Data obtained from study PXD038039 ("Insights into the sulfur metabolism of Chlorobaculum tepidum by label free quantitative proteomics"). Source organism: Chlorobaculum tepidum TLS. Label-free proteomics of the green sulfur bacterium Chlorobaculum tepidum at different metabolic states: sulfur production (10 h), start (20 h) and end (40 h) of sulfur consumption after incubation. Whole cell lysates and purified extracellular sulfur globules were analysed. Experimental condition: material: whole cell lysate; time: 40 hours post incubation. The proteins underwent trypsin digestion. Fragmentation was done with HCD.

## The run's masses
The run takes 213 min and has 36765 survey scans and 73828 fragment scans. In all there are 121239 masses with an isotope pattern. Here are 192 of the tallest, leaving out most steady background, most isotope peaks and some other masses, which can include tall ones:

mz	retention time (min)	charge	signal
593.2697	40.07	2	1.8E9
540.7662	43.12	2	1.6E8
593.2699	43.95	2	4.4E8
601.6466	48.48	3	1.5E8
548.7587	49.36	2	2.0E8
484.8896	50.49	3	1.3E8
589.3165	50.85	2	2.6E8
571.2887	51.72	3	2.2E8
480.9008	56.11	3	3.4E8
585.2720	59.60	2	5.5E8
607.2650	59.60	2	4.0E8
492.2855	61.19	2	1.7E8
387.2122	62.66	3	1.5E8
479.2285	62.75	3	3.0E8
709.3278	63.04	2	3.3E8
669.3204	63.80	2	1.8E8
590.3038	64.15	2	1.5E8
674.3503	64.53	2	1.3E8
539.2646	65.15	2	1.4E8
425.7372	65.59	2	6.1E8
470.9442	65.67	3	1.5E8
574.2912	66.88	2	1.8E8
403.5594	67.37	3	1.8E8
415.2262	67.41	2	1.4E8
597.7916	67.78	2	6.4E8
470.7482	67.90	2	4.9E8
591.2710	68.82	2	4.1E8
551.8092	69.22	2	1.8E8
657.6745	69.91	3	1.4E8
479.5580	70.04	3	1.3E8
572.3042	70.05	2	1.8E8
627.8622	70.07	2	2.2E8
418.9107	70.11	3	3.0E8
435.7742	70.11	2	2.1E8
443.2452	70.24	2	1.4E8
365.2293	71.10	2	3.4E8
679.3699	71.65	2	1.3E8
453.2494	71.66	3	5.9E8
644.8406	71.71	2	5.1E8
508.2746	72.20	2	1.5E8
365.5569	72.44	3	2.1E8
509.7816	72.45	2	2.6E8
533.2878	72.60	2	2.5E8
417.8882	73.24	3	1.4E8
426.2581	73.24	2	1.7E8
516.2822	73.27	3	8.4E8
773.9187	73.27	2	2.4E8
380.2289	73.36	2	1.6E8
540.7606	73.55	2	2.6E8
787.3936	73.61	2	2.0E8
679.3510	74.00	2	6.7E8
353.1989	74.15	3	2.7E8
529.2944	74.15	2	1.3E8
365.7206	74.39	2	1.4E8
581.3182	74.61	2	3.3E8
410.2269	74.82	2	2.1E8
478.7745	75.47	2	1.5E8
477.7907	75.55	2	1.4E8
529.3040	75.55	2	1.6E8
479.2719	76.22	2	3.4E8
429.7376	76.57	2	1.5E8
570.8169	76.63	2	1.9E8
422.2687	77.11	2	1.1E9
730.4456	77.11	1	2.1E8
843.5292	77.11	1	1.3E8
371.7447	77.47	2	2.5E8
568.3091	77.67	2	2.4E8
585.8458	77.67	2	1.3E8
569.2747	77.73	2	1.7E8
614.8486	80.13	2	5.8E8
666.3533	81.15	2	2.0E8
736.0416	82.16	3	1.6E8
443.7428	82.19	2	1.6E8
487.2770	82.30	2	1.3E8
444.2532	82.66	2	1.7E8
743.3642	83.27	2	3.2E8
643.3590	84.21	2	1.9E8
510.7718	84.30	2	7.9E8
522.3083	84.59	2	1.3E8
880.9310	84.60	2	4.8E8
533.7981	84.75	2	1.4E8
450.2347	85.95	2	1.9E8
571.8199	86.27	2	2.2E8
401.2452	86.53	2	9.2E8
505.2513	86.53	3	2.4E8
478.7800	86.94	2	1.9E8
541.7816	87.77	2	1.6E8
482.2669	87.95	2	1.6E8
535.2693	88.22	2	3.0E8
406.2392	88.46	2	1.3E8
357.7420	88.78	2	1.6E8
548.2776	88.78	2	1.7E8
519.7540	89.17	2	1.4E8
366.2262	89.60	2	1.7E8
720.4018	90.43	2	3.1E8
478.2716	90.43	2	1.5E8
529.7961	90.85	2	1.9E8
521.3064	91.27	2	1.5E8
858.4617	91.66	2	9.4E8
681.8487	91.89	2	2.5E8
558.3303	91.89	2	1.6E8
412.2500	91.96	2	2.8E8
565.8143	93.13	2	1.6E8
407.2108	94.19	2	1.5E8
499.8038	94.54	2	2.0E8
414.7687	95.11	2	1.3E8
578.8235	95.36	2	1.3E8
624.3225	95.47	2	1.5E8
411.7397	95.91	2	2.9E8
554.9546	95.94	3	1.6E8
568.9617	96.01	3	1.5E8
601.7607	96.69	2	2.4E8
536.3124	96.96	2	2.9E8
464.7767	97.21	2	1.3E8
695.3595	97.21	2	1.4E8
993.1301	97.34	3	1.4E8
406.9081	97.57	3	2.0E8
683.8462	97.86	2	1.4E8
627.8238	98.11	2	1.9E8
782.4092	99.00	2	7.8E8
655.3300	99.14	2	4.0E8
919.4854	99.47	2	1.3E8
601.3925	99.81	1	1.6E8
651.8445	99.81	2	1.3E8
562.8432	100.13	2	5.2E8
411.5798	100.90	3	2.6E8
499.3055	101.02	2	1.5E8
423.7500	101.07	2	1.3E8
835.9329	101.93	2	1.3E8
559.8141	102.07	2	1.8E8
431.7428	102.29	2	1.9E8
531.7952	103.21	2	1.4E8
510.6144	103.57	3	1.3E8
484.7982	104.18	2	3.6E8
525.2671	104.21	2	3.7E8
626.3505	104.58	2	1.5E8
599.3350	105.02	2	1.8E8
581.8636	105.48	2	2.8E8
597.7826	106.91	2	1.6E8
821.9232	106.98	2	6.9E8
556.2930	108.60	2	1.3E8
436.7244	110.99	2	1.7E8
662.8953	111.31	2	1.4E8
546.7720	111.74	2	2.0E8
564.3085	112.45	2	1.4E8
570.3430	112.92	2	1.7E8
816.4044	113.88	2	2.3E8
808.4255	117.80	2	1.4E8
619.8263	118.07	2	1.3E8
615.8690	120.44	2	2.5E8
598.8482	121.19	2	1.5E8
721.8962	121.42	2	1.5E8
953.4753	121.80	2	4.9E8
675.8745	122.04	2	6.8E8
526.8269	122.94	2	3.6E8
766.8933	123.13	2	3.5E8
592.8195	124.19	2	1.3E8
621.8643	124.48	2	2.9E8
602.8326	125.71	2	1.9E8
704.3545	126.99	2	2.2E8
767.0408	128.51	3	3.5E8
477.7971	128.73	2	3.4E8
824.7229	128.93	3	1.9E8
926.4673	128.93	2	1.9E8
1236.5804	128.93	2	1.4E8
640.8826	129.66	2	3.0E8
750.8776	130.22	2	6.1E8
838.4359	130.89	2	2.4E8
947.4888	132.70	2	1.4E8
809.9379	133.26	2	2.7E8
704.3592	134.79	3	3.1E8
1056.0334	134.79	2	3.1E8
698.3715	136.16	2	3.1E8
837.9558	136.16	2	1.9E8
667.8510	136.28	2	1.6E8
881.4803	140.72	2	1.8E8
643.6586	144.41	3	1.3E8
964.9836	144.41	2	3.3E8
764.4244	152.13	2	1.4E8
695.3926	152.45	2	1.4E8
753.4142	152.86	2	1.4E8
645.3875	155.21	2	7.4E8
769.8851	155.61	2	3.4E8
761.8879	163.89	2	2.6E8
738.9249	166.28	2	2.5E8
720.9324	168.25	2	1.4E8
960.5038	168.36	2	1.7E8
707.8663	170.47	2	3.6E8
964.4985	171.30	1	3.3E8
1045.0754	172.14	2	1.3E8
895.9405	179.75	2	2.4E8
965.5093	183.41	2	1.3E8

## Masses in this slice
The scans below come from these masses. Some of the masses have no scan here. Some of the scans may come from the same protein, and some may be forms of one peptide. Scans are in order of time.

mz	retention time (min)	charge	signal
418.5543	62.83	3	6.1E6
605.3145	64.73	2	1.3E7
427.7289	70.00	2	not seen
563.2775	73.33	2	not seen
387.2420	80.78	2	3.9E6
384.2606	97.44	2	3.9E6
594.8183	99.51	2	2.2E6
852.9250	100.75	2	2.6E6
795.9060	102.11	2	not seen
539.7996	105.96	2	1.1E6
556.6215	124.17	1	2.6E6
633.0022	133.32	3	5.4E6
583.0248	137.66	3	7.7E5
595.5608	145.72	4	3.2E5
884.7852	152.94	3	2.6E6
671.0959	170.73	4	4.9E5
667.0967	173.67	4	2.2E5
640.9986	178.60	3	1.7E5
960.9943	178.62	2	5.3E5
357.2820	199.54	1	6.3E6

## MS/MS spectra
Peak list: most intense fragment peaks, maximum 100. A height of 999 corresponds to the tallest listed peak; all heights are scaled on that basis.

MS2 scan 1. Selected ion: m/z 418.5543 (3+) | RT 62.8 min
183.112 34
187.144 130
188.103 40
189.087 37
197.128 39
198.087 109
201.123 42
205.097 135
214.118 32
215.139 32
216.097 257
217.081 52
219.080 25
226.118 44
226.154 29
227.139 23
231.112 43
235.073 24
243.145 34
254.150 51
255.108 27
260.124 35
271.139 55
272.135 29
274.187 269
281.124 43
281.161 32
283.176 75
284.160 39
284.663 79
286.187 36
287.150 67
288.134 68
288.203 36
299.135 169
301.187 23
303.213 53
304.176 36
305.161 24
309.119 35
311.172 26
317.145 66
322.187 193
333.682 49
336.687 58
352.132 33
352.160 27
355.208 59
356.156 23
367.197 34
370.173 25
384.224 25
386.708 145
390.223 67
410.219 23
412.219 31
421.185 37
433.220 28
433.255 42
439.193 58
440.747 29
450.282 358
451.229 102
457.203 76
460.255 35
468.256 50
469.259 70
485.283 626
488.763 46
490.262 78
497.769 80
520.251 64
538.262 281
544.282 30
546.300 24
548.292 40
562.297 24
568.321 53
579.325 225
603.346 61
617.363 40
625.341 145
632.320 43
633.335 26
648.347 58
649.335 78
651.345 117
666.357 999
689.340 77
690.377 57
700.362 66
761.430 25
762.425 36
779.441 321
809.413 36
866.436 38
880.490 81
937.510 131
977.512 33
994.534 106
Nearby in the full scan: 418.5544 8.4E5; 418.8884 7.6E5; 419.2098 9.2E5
Best candidate: SATGGTLSEFRK
Confidence: very strong, 99%
Annotated peaks: [(183.112, "internal LS-H2O"), (187.144, "internal TL-CO"), (189.087, "internal SE-CO"), (197.128, "internal TL-H2O"), (198.087, "internal TGG-H2O"), (201.123, "internal LS"), (215.139, "internal TL"), (216.097, "internal TGG"), (217.081, "internal SE"), (260.124, "b3"), (281.161, "y4-H2O++"), (286.187, "y2-NH3"), (299.135, "b4-H2O"), (303.213, "y2"), (304.176, "internal FR"), (317.145, "b4"), (333.682, "y5++"), (356.156, "b5-H2O"), (390.223, "y6++"), (433.220, "internal EFR"), (433.255, "y3-NH3"), (440.747, "y7++"), (450.282, "y3"), (457.203, "b6-H2O"), (460.255, "y8-H2O++"), (469.259, "y8++"), (488.763, "y9-H2O++"), (497.769, "y9++"), (520.251, "internal SEFR"), (548.292, "y10++"), (562.297, "y4-NH3"), (579.325, "y4"), (648.347, "y5-H2O"), (649.335, "y5-NH3"), (666.357, "y5"), (761.430, "y6-H2O"), (779.441, "y6"), (880.490, "y7"), (937.510, "y8"), (977.512, "y9-NH3"), (994.534, "y9")]
Probably mixed in: FGM[+15.9949]PVNR, charge 2, m/z 418.71; its peaks: b2 205.097, b3 352.132, y4 485.283, y5 632.320, y6 689.340

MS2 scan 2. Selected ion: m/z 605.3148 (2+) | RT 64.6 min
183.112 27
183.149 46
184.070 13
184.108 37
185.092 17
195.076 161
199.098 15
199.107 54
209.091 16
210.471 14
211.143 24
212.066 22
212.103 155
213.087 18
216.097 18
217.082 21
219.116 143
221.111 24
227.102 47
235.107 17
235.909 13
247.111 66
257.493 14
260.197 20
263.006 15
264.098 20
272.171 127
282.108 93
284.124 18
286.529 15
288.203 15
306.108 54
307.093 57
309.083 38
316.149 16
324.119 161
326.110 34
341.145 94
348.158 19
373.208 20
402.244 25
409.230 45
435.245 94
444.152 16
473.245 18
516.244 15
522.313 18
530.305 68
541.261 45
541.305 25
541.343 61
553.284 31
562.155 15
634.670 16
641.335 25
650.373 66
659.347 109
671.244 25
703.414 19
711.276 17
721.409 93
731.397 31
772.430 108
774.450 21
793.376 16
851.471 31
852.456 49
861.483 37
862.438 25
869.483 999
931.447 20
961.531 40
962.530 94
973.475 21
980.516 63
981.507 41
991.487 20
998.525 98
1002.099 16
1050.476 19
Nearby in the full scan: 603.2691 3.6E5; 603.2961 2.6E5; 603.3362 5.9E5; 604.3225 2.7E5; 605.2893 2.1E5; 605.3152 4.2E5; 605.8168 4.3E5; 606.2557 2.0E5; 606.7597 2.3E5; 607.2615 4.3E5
Best candidate: NPEPIEQNLR
Confidence: very strong, 99%
Annotated peaks: [(183.149, "internal PI-CO"), (184.108, "a2"), (195.076, "b2-NH3"), (199.107, "internal PE-CO"), (209.091, "internal PE-H2O"), (211.143, "internal PI"), (212.103, "b2"), (227.102, "internal PE"), (288.203, "y2"), (324.119, "b3-NH3"), (341.145, "b3"), (402.244, "y3"), (435.245, "y7++"), (530.305, "y4"), (641.335, "y5-H2O"), (659.347, "y5"), (772.430, "y6"), (851.471, "y7-H2O"), (852.456, "y7-NH3"), (869.483, "y7"), (980.516, "y8-H2O"), (981.507, "y8-NH3"), (998.525, "y8")]

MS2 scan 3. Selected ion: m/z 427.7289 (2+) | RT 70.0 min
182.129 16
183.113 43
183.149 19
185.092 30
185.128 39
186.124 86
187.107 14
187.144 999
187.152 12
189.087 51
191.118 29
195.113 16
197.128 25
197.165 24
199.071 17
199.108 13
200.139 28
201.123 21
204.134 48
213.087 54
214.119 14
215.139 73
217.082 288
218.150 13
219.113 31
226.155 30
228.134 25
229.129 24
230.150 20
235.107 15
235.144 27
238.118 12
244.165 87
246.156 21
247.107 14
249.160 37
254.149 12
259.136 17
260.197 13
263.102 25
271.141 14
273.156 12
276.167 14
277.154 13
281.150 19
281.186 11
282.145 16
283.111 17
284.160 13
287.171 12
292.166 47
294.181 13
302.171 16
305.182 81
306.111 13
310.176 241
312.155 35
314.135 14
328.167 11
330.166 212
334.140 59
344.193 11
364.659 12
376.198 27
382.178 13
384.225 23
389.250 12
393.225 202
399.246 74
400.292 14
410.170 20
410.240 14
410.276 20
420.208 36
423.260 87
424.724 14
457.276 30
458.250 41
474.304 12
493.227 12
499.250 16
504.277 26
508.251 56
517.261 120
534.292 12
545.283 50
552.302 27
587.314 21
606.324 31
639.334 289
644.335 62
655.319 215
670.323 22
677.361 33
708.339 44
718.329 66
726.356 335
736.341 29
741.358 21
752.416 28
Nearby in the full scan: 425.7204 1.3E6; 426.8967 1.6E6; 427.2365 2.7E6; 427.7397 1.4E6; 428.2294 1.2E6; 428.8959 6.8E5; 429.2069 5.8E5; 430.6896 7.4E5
Best candidate: KAFDFAR
Confidence: very strong, 98%
Annotated peaks: [(182.129, "b2-H2O"), (183.113, "b2-NH3"), (200.139, "b2"), (229.129, "y2-NH3"), (246.156, "y2"), (328.167, "y5++"), (376.198, "y3-NH3"), (393.225, "y3"), (508.251, "y4"), (655.319, "y5"), (708.339, "y6-H2O"), (726.356, "y6")]
Probably mixed in: TLSELYK, charge 2, m/z 427.24; its peaks: b2 215.139, b3 302.171, y2 310.176, y3 423.260, y4 552.302, y5 639.334, y6 752.416

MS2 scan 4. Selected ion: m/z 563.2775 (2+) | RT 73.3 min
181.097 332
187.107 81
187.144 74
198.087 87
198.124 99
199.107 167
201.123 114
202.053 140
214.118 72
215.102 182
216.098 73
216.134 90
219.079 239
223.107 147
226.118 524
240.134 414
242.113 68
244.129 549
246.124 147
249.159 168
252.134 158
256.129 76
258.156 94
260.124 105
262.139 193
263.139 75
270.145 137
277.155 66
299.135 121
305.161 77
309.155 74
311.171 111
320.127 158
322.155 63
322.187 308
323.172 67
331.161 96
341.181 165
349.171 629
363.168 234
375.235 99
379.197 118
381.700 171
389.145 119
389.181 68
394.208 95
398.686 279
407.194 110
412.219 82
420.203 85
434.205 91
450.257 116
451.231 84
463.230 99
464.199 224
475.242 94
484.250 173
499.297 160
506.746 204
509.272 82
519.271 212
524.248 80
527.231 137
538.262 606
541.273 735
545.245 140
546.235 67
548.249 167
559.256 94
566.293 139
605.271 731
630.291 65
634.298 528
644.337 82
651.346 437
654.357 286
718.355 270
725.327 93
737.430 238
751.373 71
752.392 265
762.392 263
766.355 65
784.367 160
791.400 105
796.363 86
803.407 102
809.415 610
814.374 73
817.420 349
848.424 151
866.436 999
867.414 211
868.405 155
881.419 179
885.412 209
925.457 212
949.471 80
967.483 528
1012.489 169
Against scan 1, this peptide measures about 128.10 Da lighter. Recurring here: scan 1's b3. Shifted by that mass: scan 1's y3 to 322.187 (y2 here), y4 to 451.231 (y3 here), y5 to 538.262 (y4 here), y6 to 651.346 (y5 here), y7 to 752.392 (y6 here).
Best candidate: SATGGTLSEFR
Confidence: strong, 90%
Annotated peaks: [(198.087, "internal TGG-H2O"), (216.098, "internal TGG"), (242.113, "b3-H2O"), (260.124, "b3"), (299.135, "b4-H2O"), (305.161, "y2-NH3"), (322.187, "y2"), (434.205, "y3-NH3"), (451.231, "y3"), (475.242, "y9-H2O++"), (484.250, "y9++"), (538.262, "y4"), (651.346, "y5"), (752.392, "y6"), (791.400, "y7-H2O"), (809.415, "y7"), (848.424, "y8-H2O"), (866.436, "y8"), (949.471, "y9-H2O"), (967.483, "y9")]
Probably mixed in: SGVYLGPEM[+15.9949]R, charge 2, m/z 562.77; its peaks: b3 244.129, y2 322.155, b4 407.194, y4 548.249, y5 605.271, y6 718.355, y7 881.419

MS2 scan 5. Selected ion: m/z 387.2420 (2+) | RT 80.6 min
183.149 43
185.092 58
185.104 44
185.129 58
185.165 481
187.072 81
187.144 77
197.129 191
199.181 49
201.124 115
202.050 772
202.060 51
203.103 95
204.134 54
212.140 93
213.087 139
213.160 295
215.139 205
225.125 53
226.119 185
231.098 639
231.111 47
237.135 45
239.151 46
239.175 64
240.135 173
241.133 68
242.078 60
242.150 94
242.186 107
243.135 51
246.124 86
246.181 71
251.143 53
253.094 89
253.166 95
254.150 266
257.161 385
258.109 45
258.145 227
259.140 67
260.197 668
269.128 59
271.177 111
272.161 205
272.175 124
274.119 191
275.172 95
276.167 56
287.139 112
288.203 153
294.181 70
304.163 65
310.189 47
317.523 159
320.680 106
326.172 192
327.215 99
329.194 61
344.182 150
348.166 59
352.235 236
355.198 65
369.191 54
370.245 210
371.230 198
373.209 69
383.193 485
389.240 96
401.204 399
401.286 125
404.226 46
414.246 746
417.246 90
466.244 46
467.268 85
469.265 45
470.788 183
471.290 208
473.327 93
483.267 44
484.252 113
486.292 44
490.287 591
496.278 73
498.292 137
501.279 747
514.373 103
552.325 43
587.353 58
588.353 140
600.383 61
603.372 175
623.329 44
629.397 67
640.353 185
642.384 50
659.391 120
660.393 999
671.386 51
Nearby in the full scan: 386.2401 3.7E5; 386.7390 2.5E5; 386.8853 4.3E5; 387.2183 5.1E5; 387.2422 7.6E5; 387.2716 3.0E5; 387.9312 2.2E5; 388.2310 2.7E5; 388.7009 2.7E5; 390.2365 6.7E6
Best candidate: LGITEIK
Confidence: strong, 90%
Annotated peaks: [(237.135, "y4-NH3++"), (242.186, "y2-H2O"), (260.197, "y2"), (371.230, "y3-H2O"), (389.240, "y3"), (490.287, "y4"), (496.278, "b5-H2O"), (603.372, "y5"), (642.384, "y6-H2O"), (660.393, "y6")]

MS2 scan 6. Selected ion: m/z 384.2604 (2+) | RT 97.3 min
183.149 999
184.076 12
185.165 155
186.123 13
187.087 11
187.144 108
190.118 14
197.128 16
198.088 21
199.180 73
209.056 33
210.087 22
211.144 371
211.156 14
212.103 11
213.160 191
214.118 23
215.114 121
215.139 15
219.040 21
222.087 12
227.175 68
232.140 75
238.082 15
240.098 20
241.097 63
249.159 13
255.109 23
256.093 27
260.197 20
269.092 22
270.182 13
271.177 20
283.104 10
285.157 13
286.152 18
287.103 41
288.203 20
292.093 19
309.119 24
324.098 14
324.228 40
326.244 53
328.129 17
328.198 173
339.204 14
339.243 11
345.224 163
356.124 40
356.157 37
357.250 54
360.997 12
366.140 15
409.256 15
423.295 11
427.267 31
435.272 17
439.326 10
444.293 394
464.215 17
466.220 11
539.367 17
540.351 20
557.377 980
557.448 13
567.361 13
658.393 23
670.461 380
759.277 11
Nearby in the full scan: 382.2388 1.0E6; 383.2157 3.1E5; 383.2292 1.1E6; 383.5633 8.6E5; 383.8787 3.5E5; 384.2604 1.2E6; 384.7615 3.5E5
Best candidate: PIIVIGR
Confidence: very strong, 98%
Annotated peaks: [(183.149, "a2"), (185.165, "internal IV-CO"), (199.180, "internal II-CO"), (211.144, "b2"), (213.160, "internal IV"), (215.114, "y2-NH3"), (227.175, "internal II"), (232.140, "y2"), (270.182, "internal VIG"), (324.228, "b3"), (326.244, "internal IIV"), (328.198, "y3-NH3"), (345.224, "y3"), (423.295, "b4"), (427.267, "y4-NH3"), (439.326, "internal IIVI"), (444.293, "y4"), (540.351, "y5-NH3"), (557.377, "y5"), (670.461, "y6")]

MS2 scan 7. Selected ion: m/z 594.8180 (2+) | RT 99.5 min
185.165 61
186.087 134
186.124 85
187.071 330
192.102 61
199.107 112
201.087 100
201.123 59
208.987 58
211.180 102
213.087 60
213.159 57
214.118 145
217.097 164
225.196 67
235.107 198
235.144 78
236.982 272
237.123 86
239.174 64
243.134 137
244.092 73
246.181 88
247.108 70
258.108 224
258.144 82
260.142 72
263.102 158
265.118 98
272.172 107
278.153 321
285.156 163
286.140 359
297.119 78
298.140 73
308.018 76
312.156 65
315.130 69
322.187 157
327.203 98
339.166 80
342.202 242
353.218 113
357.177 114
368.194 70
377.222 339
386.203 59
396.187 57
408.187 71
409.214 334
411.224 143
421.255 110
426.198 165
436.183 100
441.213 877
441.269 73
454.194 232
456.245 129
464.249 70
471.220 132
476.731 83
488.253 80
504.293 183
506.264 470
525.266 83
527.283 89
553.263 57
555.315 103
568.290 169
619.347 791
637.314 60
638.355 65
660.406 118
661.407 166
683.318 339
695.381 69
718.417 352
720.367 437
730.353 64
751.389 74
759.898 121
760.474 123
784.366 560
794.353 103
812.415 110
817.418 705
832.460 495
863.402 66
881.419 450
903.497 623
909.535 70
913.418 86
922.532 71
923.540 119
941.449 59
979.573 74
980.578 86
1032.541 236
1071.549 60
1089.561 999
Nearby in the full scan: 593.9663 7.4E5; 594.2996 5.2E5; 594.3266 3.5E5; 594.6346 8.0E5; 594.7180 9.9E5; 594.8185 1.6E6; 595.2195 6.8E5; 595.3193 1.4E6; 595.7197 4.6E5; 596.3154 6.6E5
Best candidate: VGEANVIEVMK
Confidence: very strong, 99%
Annotated peaks: [(258.108, "internal GEA"), (258.144, "a3"), (260.142, "y2-H2O"), (278.153, "y2"), (285.156, "internal ANV"), (286.140, "b3"), (297.119, "internal EAN-H2O"), (315.130, "internal EAN"), (327.203, "internal NVI"), (339.166, "b4-H2O"), (342.202, "internal VIE"), (357.177, "b4"), (377.222, "y3"), (441.269, "internal VIEV"), (454.194, "b5-NH3"), (456.245, "internal NVIE"), (471.220, "b5"), (488.253, "y4-H2O"), (506.264, "y4"), (553.263, "b6-NH3"), (619.347, "y5"), (718.417, "y6"), (812.415, "b8"), (832.460, "y7"), (903.497, "y8"), (1032.541, "y9"), (1071.549, "y10-H2O"), (1089.561, "y10")]

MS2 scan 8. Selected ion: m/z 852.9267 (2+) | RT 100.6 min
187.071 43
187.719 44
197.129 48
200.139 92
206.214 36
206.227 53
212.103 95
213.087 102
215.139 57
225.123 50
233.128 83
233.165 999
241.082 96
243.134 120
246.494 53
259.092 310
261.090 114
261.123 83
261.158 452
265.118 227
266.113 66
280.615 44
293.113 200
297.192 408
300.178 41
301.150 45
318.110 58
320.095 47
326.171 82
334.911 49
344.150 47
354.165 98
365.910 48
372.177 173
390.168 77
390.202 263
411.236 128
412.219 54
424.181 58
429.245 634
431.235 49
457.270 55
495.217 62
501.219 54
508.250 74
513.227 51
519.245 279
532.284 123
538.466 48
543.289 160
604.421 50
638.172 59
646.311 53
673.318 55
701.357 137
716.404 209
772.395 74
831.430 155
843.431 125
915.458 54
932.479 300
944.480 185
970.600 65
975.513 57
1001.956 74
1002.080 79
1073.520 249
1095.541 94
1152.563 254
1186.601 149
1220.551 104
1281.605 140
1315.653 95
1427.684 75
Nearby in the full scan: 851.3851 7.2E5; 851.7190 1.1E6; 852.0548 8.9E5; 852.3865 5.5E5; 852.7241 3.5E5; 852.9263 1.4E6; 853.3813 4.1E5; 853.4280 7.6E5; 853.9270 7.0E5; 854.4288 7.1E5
Best candidate: FIEEIETAASANPAKN
Confidence: strong, 95%
Annotated peaks: [(200.139, "internal AK"), (212.103, "internal NP"), (215.139, "internal IE-CO"), (225.123, "internal IE-H2O"), (233.165, "a2"), (241.082, "internal EE-H2O"), (243.134, "internal IE"), (259.092, "internal EE"), (261.158, "b2"), (297.192, "internal PAK"), (301.150, "internal AASA"), (354.165, "internal IEE-H2O"), (372.177, "internal IEE"), (390.202, "b3"), (411.236, "y4-H2O"), (412.219, "y4-NH3"), (429.245, "y4"), (501.219, "internal EEIE"), (519.245, "b4"), (543.289, "y5"), (701.357, "y7"), (772.395, "y8"), (843.431, "y9"), (944.480, "y10"), (1073.520, "y11"), (1186.601, "y12"), (1315.653, "y13")]

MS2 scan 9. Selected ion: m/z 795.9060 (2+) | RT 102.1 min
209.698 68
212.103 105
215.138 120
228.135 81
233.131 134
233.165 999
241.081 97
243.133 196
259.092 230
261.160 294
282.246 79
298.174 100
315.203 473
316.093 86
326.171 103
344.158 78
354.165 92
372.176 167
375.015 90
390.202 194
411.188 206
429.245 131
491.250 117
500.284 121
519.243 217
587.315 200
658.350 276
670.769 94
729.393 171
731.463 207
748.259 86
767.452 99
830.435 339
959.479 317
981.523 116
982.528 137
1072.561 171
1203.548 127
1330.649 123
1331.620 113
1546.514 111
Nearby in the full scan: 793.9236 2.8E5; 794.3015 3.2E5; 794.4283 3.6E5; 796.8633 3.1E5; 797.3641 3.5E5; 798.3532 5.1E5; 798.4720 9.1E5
Relative to scan 8, the neutral mass is about 114.04 Da lighter. Recurring here: that scan's b2, b3 and b4. Shifted by that mass: scan 8's y4 to 315.203 (y3 here), y5 to 429.245 (y4 here), y7 to 587.315 (y6 here), y8 to 658.350 (y7 here), y9 to 729.393 (y8 here).
Best candidate: FIEEIETAASANPAK
Confidence: very strong, 99%
Annotated peaks: [(212.103, "internal NP"), (215.138, "internal IE-CO"), (233.165, "a2"), (241.081, "internal EE-H2O"), (243.133, "internal IE"), (259.092, "internal EE"), (261.160, "b2"), (298.174, "y3-NH3"), (315.203, "y3"), (344.158, "internal ASAN"), (354.165, "internal IEE-H2O"), (372.176, "internal IEE"), (390.202, "b3"), (429.245, "y4"), (491.250, "a4"), (500.284, "y5"), (519.243, "b4"), (587.315, "y6"), (658.350, "y7"), (729.393, "y8"), (830.435, "y9"), (959.479, "y10"), (1072.561, "y11"), (1330.649, "y13")]

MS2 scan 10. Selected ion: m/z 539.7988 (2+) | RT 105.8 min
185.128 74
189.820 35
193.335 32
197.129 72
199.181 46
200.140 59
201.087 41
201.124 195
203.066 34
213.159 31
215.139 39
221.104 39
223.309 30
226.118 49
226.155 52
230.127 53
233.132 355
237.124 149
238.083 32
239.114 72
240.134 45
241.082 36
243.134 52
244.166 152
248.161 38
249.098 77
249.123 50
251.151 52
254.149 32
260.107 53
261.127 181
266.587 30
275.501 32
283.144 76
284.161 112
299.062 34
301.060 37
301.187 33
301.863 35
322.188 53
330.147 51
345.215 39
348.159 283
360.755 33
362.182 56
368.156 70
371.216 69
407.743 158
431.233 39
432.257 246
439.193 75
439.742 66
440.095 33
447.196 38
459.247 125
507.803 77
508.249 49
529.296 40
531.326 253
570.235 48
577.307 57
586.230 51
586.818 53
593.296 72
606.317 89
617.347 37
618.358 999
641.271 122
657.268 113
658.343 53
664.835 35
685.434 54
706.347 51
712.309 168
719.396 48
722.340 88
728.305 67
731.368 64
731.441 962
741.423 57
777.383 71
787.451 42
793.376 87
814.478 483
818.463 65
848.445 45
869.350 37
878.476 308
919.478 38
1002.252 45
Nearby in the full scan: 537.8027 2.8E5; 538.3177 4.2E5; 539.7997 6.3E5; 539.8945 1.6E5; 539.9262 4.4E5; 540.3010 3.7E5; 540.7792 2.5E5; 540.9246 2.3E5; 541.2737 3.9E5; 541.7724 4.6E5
Best candidate: SLM[+15.9949]ISVSGIR
Confidence: very strong, 99%
Annotated peaks: [(201.124, "b2"), (284.161, "b3-CH4SO"), (330.147, "b3-H2O"), (348.159, "b3"), (407.743, "y8-CH4SO++"), (431.233, "y8-NH3++"), (432.257, "y4"), (439.742, "y8++"), (507.803, "parent-CH4SO++"), (531.326, "y5"), (618.358, "y6"), (731.441, "y7"), (814.478, "y8-CH4SO"), (878.476, "y8")]
Probably mixed in: THEAM[+15.9949]AALAETMTPK, charge 3, m/z 539.93; its peaks: b2 239.114, y2 244.166, y3 345.215, b3 368.156, b4 439.193, b5 586.230, b6 657.268, y6 706.347, b7 728.305, y7 777.383

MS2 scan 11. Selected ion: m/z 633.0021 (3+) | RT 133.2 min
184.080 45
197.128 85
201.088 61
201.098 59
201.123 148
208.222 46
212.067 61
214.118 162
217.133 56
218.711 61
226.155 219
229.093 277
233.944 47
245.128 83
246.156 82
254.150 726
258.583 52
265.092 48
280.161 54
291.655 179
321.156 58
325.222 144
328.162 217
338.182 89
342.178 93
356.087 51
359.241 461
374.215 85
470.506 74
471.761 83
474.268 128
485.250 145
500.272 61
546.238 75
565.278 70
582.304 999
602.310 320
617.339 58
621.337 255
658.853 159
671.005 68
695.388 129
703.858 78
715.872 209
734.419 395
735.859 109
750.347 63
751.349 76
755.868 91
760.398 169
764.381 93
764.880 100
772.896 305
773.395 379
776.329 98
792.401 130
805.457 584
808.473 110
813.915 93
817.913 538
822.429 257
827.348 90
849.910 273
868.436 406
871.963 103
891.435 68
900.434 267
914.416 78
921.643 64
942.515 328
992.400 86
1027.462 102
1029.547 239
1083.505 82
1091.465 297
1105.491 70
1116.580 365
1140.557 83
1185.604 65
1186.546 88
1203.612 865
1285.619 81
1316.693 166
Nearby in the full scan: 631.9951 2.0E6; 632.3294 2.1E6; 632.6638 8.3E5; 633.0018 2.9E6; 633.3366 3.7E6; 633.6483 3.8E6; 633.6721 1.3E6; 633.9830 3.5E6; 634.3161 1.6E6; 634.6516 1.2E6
Best candidate: GPVVNNLSSSHALFDIAR
Confidence: very strong, 99%
Annotated peaks: [(197.128, "internal PV"), (201.098, "internal NN-CO"), (214.118, "internal VN"), (226.155, "a3"), (229.093, "internal NN"), (246.156, "y2"), (254.150, "b3"), (328.162, "internal VNN"), (342.178, "internal NNL"), (359.241, "y3"), (471.761, "y8++"), (474.268, "y4"), (602.310, "y11++"), (621.337, "y5"), (658.853, "y12++"), (703.858, "b14-NH3++"), (715.872, "y13++"), (734.419, "y6"), (772.896, "y14++"), (773.395, "y14++ isotope"), (805.457, "y7"), (813.915, "y15-NH3++"), (817.913, "b16-NH3++"), (822.429, "y15++"), (871.963, "y16++"), (942.515, "y8"), (1029.547, "y9"), (1116.580, "y10"), (1185.604, "y11-H2O"), (1203.612, "y11"), (1316.693, "y12")]
Probably mixed in: VTDIM[+15.9949]RDEDLLPFYR, charge 3, m/z 633.65; its peaks: b2 201.123, y2 338.182, y3 485.250, y4 582.304, y5 695.388, y6 808.473, b9 1091.465

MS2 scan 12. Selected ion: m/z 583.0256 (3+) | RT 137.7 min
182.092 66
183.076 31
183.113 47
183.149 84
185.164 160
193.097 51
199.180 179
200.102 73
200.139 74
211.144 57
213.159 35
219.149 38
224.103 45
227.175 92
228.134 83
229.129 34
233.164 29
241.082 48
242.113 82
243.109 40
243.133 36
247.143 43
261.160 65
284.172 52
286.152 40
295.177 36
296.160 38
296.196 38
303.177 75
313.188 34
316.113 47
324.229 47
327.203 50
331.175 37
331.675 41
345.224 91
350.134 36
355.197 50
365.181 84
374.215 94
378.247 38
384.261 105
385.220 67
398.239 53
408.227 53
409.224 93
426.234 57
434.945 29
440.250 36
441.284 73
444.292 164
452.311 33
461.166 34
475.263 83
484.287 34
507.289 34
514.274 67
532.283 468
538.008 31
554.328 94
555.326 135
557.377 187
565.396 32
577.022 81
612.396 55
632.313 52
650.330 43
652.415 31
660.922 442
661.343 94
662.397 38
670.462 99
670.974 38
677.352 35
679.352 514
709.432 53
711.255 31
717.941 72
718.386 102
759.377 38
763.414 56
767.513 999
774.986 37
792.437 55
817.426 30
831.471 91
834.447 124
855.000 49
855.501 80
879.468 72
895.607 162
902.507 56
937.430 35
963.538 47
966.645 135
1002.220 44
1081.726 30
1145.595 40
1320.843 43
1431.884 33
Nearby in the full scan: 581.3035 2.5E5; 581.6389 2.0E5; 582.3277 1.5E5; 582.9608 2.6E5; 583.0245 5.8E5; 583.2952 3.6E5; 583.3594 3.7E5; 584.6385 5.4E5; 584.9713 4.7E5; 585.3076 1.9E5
Relative to scan 6, this peptide measures about 979.55 Da heavier. The peaks in common include scan 6's y3, y4, y5 and y6.
Best candidate: QALNPGSLAKPIIVIGR
Confidence: very strong, 99%
Annotated peaks: [(182.092, "b2-H2O"), (183.076, "b2-NH3"), (200.102, "b2"), (224.103, "internal PGS-H2O"), (242.113, "internal PGS"), (295.177, "b3-H2O"), (296.160, "b3-NH3"), (313.188, "b3"), (324.229, "internal PII"), (345.224, "y3"), (355.197, "internal PGSL"), (384.261, "y7++"), (426.234, "internal PGSLA"), (444.292, "y4"), (554.328, "internal PGSLAK"), (557.377, "y5"), (577.022, "parent-H2O+++"), (612.396, "y12++"), (650.330, "b7-H2O"), (652.415, "y13-NH3++"), (660.922, "y13++"), (670.462, "y6"), (709.432, "y14-NH3++"), (717.941, "y14++"), (763.414, "b8-H2O"), (767.513, "y7"), (834.447, "b9-H2O"), (895.607, "y8"), (966.645, "y9"), (1320.843, "y13")]
Probably mixed in: VLQNFNEALYAVTHK, charge 3, m/z 582.98; its peaks: b2 213.159, y2 284.172, y3 385.220, y4 484.287, y5 555.326, y6 718.386, y7 831.471, y8 902.507, y10 1145.595

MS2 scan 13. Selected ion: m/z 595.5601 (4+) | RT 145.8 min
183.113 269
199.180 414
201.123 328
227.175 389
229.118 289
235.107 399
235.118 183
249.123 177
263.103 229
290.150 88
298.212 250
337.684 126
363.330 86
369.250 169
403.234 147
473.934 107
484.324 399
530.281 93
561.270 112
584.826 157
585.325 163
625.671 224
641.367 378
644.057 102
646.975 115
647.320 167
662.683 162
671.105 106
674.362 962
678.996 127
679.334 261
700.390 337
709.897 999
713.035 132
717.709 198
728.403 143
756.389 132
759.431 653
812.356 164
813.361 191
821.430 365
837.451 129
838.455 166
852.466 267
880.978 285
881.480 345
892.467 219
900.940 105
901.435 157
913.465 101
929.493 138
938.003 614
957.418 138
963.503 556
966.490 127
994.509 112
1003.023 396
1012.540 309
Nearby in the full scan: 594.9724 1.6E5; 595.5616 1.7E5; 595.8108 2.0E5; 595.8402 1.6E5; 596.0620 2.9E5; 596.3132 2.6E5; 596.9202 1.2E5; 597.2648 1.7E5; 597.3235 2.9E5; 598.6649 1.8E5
Best candidate: LDFENGWVHLRPSNTEPIVR
Confidence: very strong, 99%
Annotated peaks: [(201.123, "a2"), (229.118, "b2"), (484.324, "y4"), (584.826, "y10++"), (585.325, "y10++ isotope"), (625.671, "y16+++"), (641.367, "y11++"), (709.897, "y12++"), (717.709, "y18+++"), (759.431, "y13++"), (852.466, "y14++"), (880.978, "y15++"), (881.480, "y15++ isotope"), (929.493, "y16-NH3++"), (938.003, "y16++"), (1012.540, "y9")]
Probably mixed in: LLAAFPPFASR, charge 2, m/z 595.34; its peaks: b2 227.175, b3 298.212, b4 369.250, y6 674.362, y7 821.430, y8 892.467, y9 963.503

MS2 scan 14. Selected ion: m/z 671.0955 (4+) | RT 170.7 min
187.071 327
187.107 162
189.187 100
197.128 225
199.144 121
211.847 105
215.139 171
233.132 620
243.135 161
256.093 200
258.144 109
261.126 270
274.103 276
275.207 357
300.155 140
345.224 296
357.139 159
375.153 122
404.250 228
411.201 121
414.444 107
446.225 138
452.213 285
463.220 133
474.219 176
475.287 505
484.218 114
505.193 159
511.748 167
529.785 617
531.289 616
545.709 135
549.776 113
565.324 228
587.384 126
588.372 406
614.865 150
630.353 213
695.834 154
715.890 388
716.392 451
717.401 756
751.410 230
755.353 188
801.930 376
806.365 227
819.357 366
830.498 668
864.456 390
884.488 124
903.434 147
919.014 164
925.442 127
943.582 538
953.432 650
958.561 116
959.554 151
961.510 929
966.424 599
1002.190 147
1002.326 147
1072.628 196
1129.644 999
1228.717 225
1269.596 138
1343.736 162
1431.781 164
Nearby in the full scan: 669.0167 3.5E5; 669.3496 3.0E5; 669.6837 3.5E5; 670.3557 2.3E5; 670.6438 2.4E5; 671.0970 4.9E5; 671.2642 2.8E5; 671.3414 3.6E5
Best candidate: M[+15.9949]LDEKGEFLTASDVGELLEIAEKK
Confidence: very strong, 99%
Annotated peaks: [(187.071, "internal GE"), (197.128, "b2-CH4SO"), (215.139, "internal LT"), (233.132, "a2"), (243.135, "internal EL"), (256.093, "internal ASD-H2O"), (258.144, "internal EK"), (261.126, "b2"), (274.103, "internal ASD"), (275.207, "y2"), (300.155, "internal GEL"), (375.153, "internal TASD"), (404.250, "y3"), (475.287, "y4"), (505.193, "b4"), (565.324, "y10++"), (588.372, "y5"), (614.865, "y11++"), (715.890, "y13++"), (716.392, "y13++ isotope"), (751.410, "y14++"), (755.353, "b7-CH4SO"), (801.930, "y15++"), (819.357, "b7"), (830.498, "y7"), (943.582, "y8"), (966.424, "b8"), (1072.628, "y9"), (1129.644, "y10"), (1228.717, "y11"), (1343.736, "y12")]

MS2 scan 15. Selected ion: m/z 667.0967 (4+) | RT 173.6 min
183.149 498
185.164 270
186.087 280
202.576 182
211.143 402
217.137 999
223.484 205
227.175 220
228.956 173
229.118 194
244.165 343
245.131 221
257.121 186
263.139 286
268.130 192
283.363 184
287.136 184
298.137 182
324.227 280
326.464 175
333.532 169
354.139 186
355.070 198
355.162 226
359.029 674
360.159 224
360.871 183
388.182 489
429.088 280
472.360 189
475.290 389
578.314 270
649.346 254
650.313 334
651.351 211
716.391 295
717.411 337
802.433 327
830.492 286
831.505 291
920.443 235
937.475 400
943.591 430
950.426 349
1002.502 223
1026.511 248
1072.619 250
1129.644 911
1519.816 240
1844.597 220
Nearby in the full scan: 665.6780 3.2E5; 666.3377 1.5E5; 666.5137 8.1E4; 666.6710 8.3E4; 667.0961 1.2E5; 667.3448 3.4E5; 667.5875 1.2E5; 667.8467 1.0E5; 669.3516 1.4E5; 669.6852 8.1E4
Compared with scan 14, this peptide measures about 16.00 Da lighter. Shared peaks include scan 14's y4, y7, y8, y9 and y10. Shifted by that mass: scan 14's b2 to 245.131, b8 to 950.426.
Best candidate: MLDEKGEFLTASDVGELLEIAEKK
Confidence: strong, 90%
Annotated peaks: [(217.137, "a2"), (245.131, "b2"), (360.159, "b3"), (475.290, "y4"), (717.411, "y6"), (830.492, "y7"), (943.591, "y8"), (950.426, "b8"), (1072.619, "y9"), (1129.644, "y10")]

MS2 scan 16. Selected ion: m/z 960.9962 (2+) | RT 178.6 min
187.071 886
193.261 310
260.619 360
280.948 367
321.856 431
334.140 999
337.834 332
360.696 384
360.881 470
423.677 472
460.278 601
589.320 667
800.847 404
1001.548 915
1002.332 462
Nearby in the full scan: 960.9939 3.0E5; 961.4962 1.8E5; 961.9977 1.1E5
Best candidate: GEFLTASDVGELLEIAEK
Confidence: strong, 90%
Annotated peaks: [(187.071, "b2"), (334.140, "b3"), (460.278, "y4"), (589.320, "y5"), (1001.548, "y9")]

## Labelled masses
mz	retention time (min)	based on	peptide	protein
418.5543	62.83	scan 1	SATGGTLSEFRK	Phosphoglucomutase/phosphomannomutase family protein (Q8KFR2)
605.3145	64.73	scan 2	NPEPIEQNLR	Phosphoglucomutase/phosphomannomutase family protein (Q8KFR2)
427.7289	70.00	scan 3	KAFDFAR	Phosphoglucomutase/phosphomannomutase family protein (Q8KFR2)
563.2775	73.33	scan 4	SATGGTLSEFR	Phosphoglucomutase/phosphomannomutase family protein (Q8KFR2)
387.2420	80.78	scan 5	LGITEIK	Phosphoglucomutase/phosphomannomutase family protein (Q8KFR2)
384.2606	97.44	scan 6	PIIVIGR	Phosphoglucomutase/phosphomannomutase family protein (Q8KFR2)
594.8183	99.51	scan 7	VGEANVIEVMK	Phosphoglucomutase/phosphomannomutase family protein (Q8KFR2)
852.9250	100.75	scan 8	FIEEIETAASANPAKN	Phosphoglucomutase/phosphomannomutase family protein (Q8KFR2)
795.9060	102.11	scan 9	FIEEIETAASANPAK	Phosphoglucomutase/phosphomannomutase family protein (Q8KFR2)
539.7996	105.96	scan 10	SLM[+15.9949]ISVSGIR	Phosphoglucomutase/phosphomannomutase family protein (Q8KFR2)
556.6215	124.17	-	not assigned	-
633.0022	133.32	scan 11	GPVVNNLSSSHALFDIAR	Phosphoglucomutase/phosphomannomutase family protein (Q8KFR2)
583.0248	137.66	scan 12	QALNPGSLAKPIIVIGR	Phosphoglucomutase/phosphomannomutase family protein (Q8KFR2)
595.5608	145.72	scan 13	LDFENGWVHLRPSNTEPIVR	Phosphoglucomutase/phosphomannomutase family protein (Q8KFR2)
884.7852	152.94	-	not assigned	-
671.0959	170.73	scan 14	M[+15.9949]LDEKGEFLTASDVGELLEIAEKK	Phosphoglucomutase/phosphomannomutase family protein (Q8KFR2)
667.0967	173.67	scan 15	MLDEKGEFLTASDVGELLEIAEKK	Phosphoglucomutase/phosphomannomutase family protein (Q8KFR2)
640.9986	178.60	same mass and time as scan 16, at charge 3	GEFLTASDVGELLEIAEK	Phosphoglucomutase/phosphomannomutase family protein (Q8KFR2)
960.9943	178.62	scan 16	GEFLTASDVGELLEIAEK	Phosphoglucomutase/phosphomannomutase family protein (Q8KFR2)
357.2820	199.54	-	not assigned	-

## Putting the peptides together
- Scans 1, 2, 3, 4, 5, 6, 7, 8, 9, 10, 11, 12, 13, 14, 15 and 16: 15 peptides of Phosphoglucomutase/phosphomannomutase family protein (CT0260, Q8KFR2). These scans cover residues 2-11, 39-55, 119-148, 207-213, 226-235, 288-305, 316-326, 367-378, 424-443 and 461-476 of its 476 residues.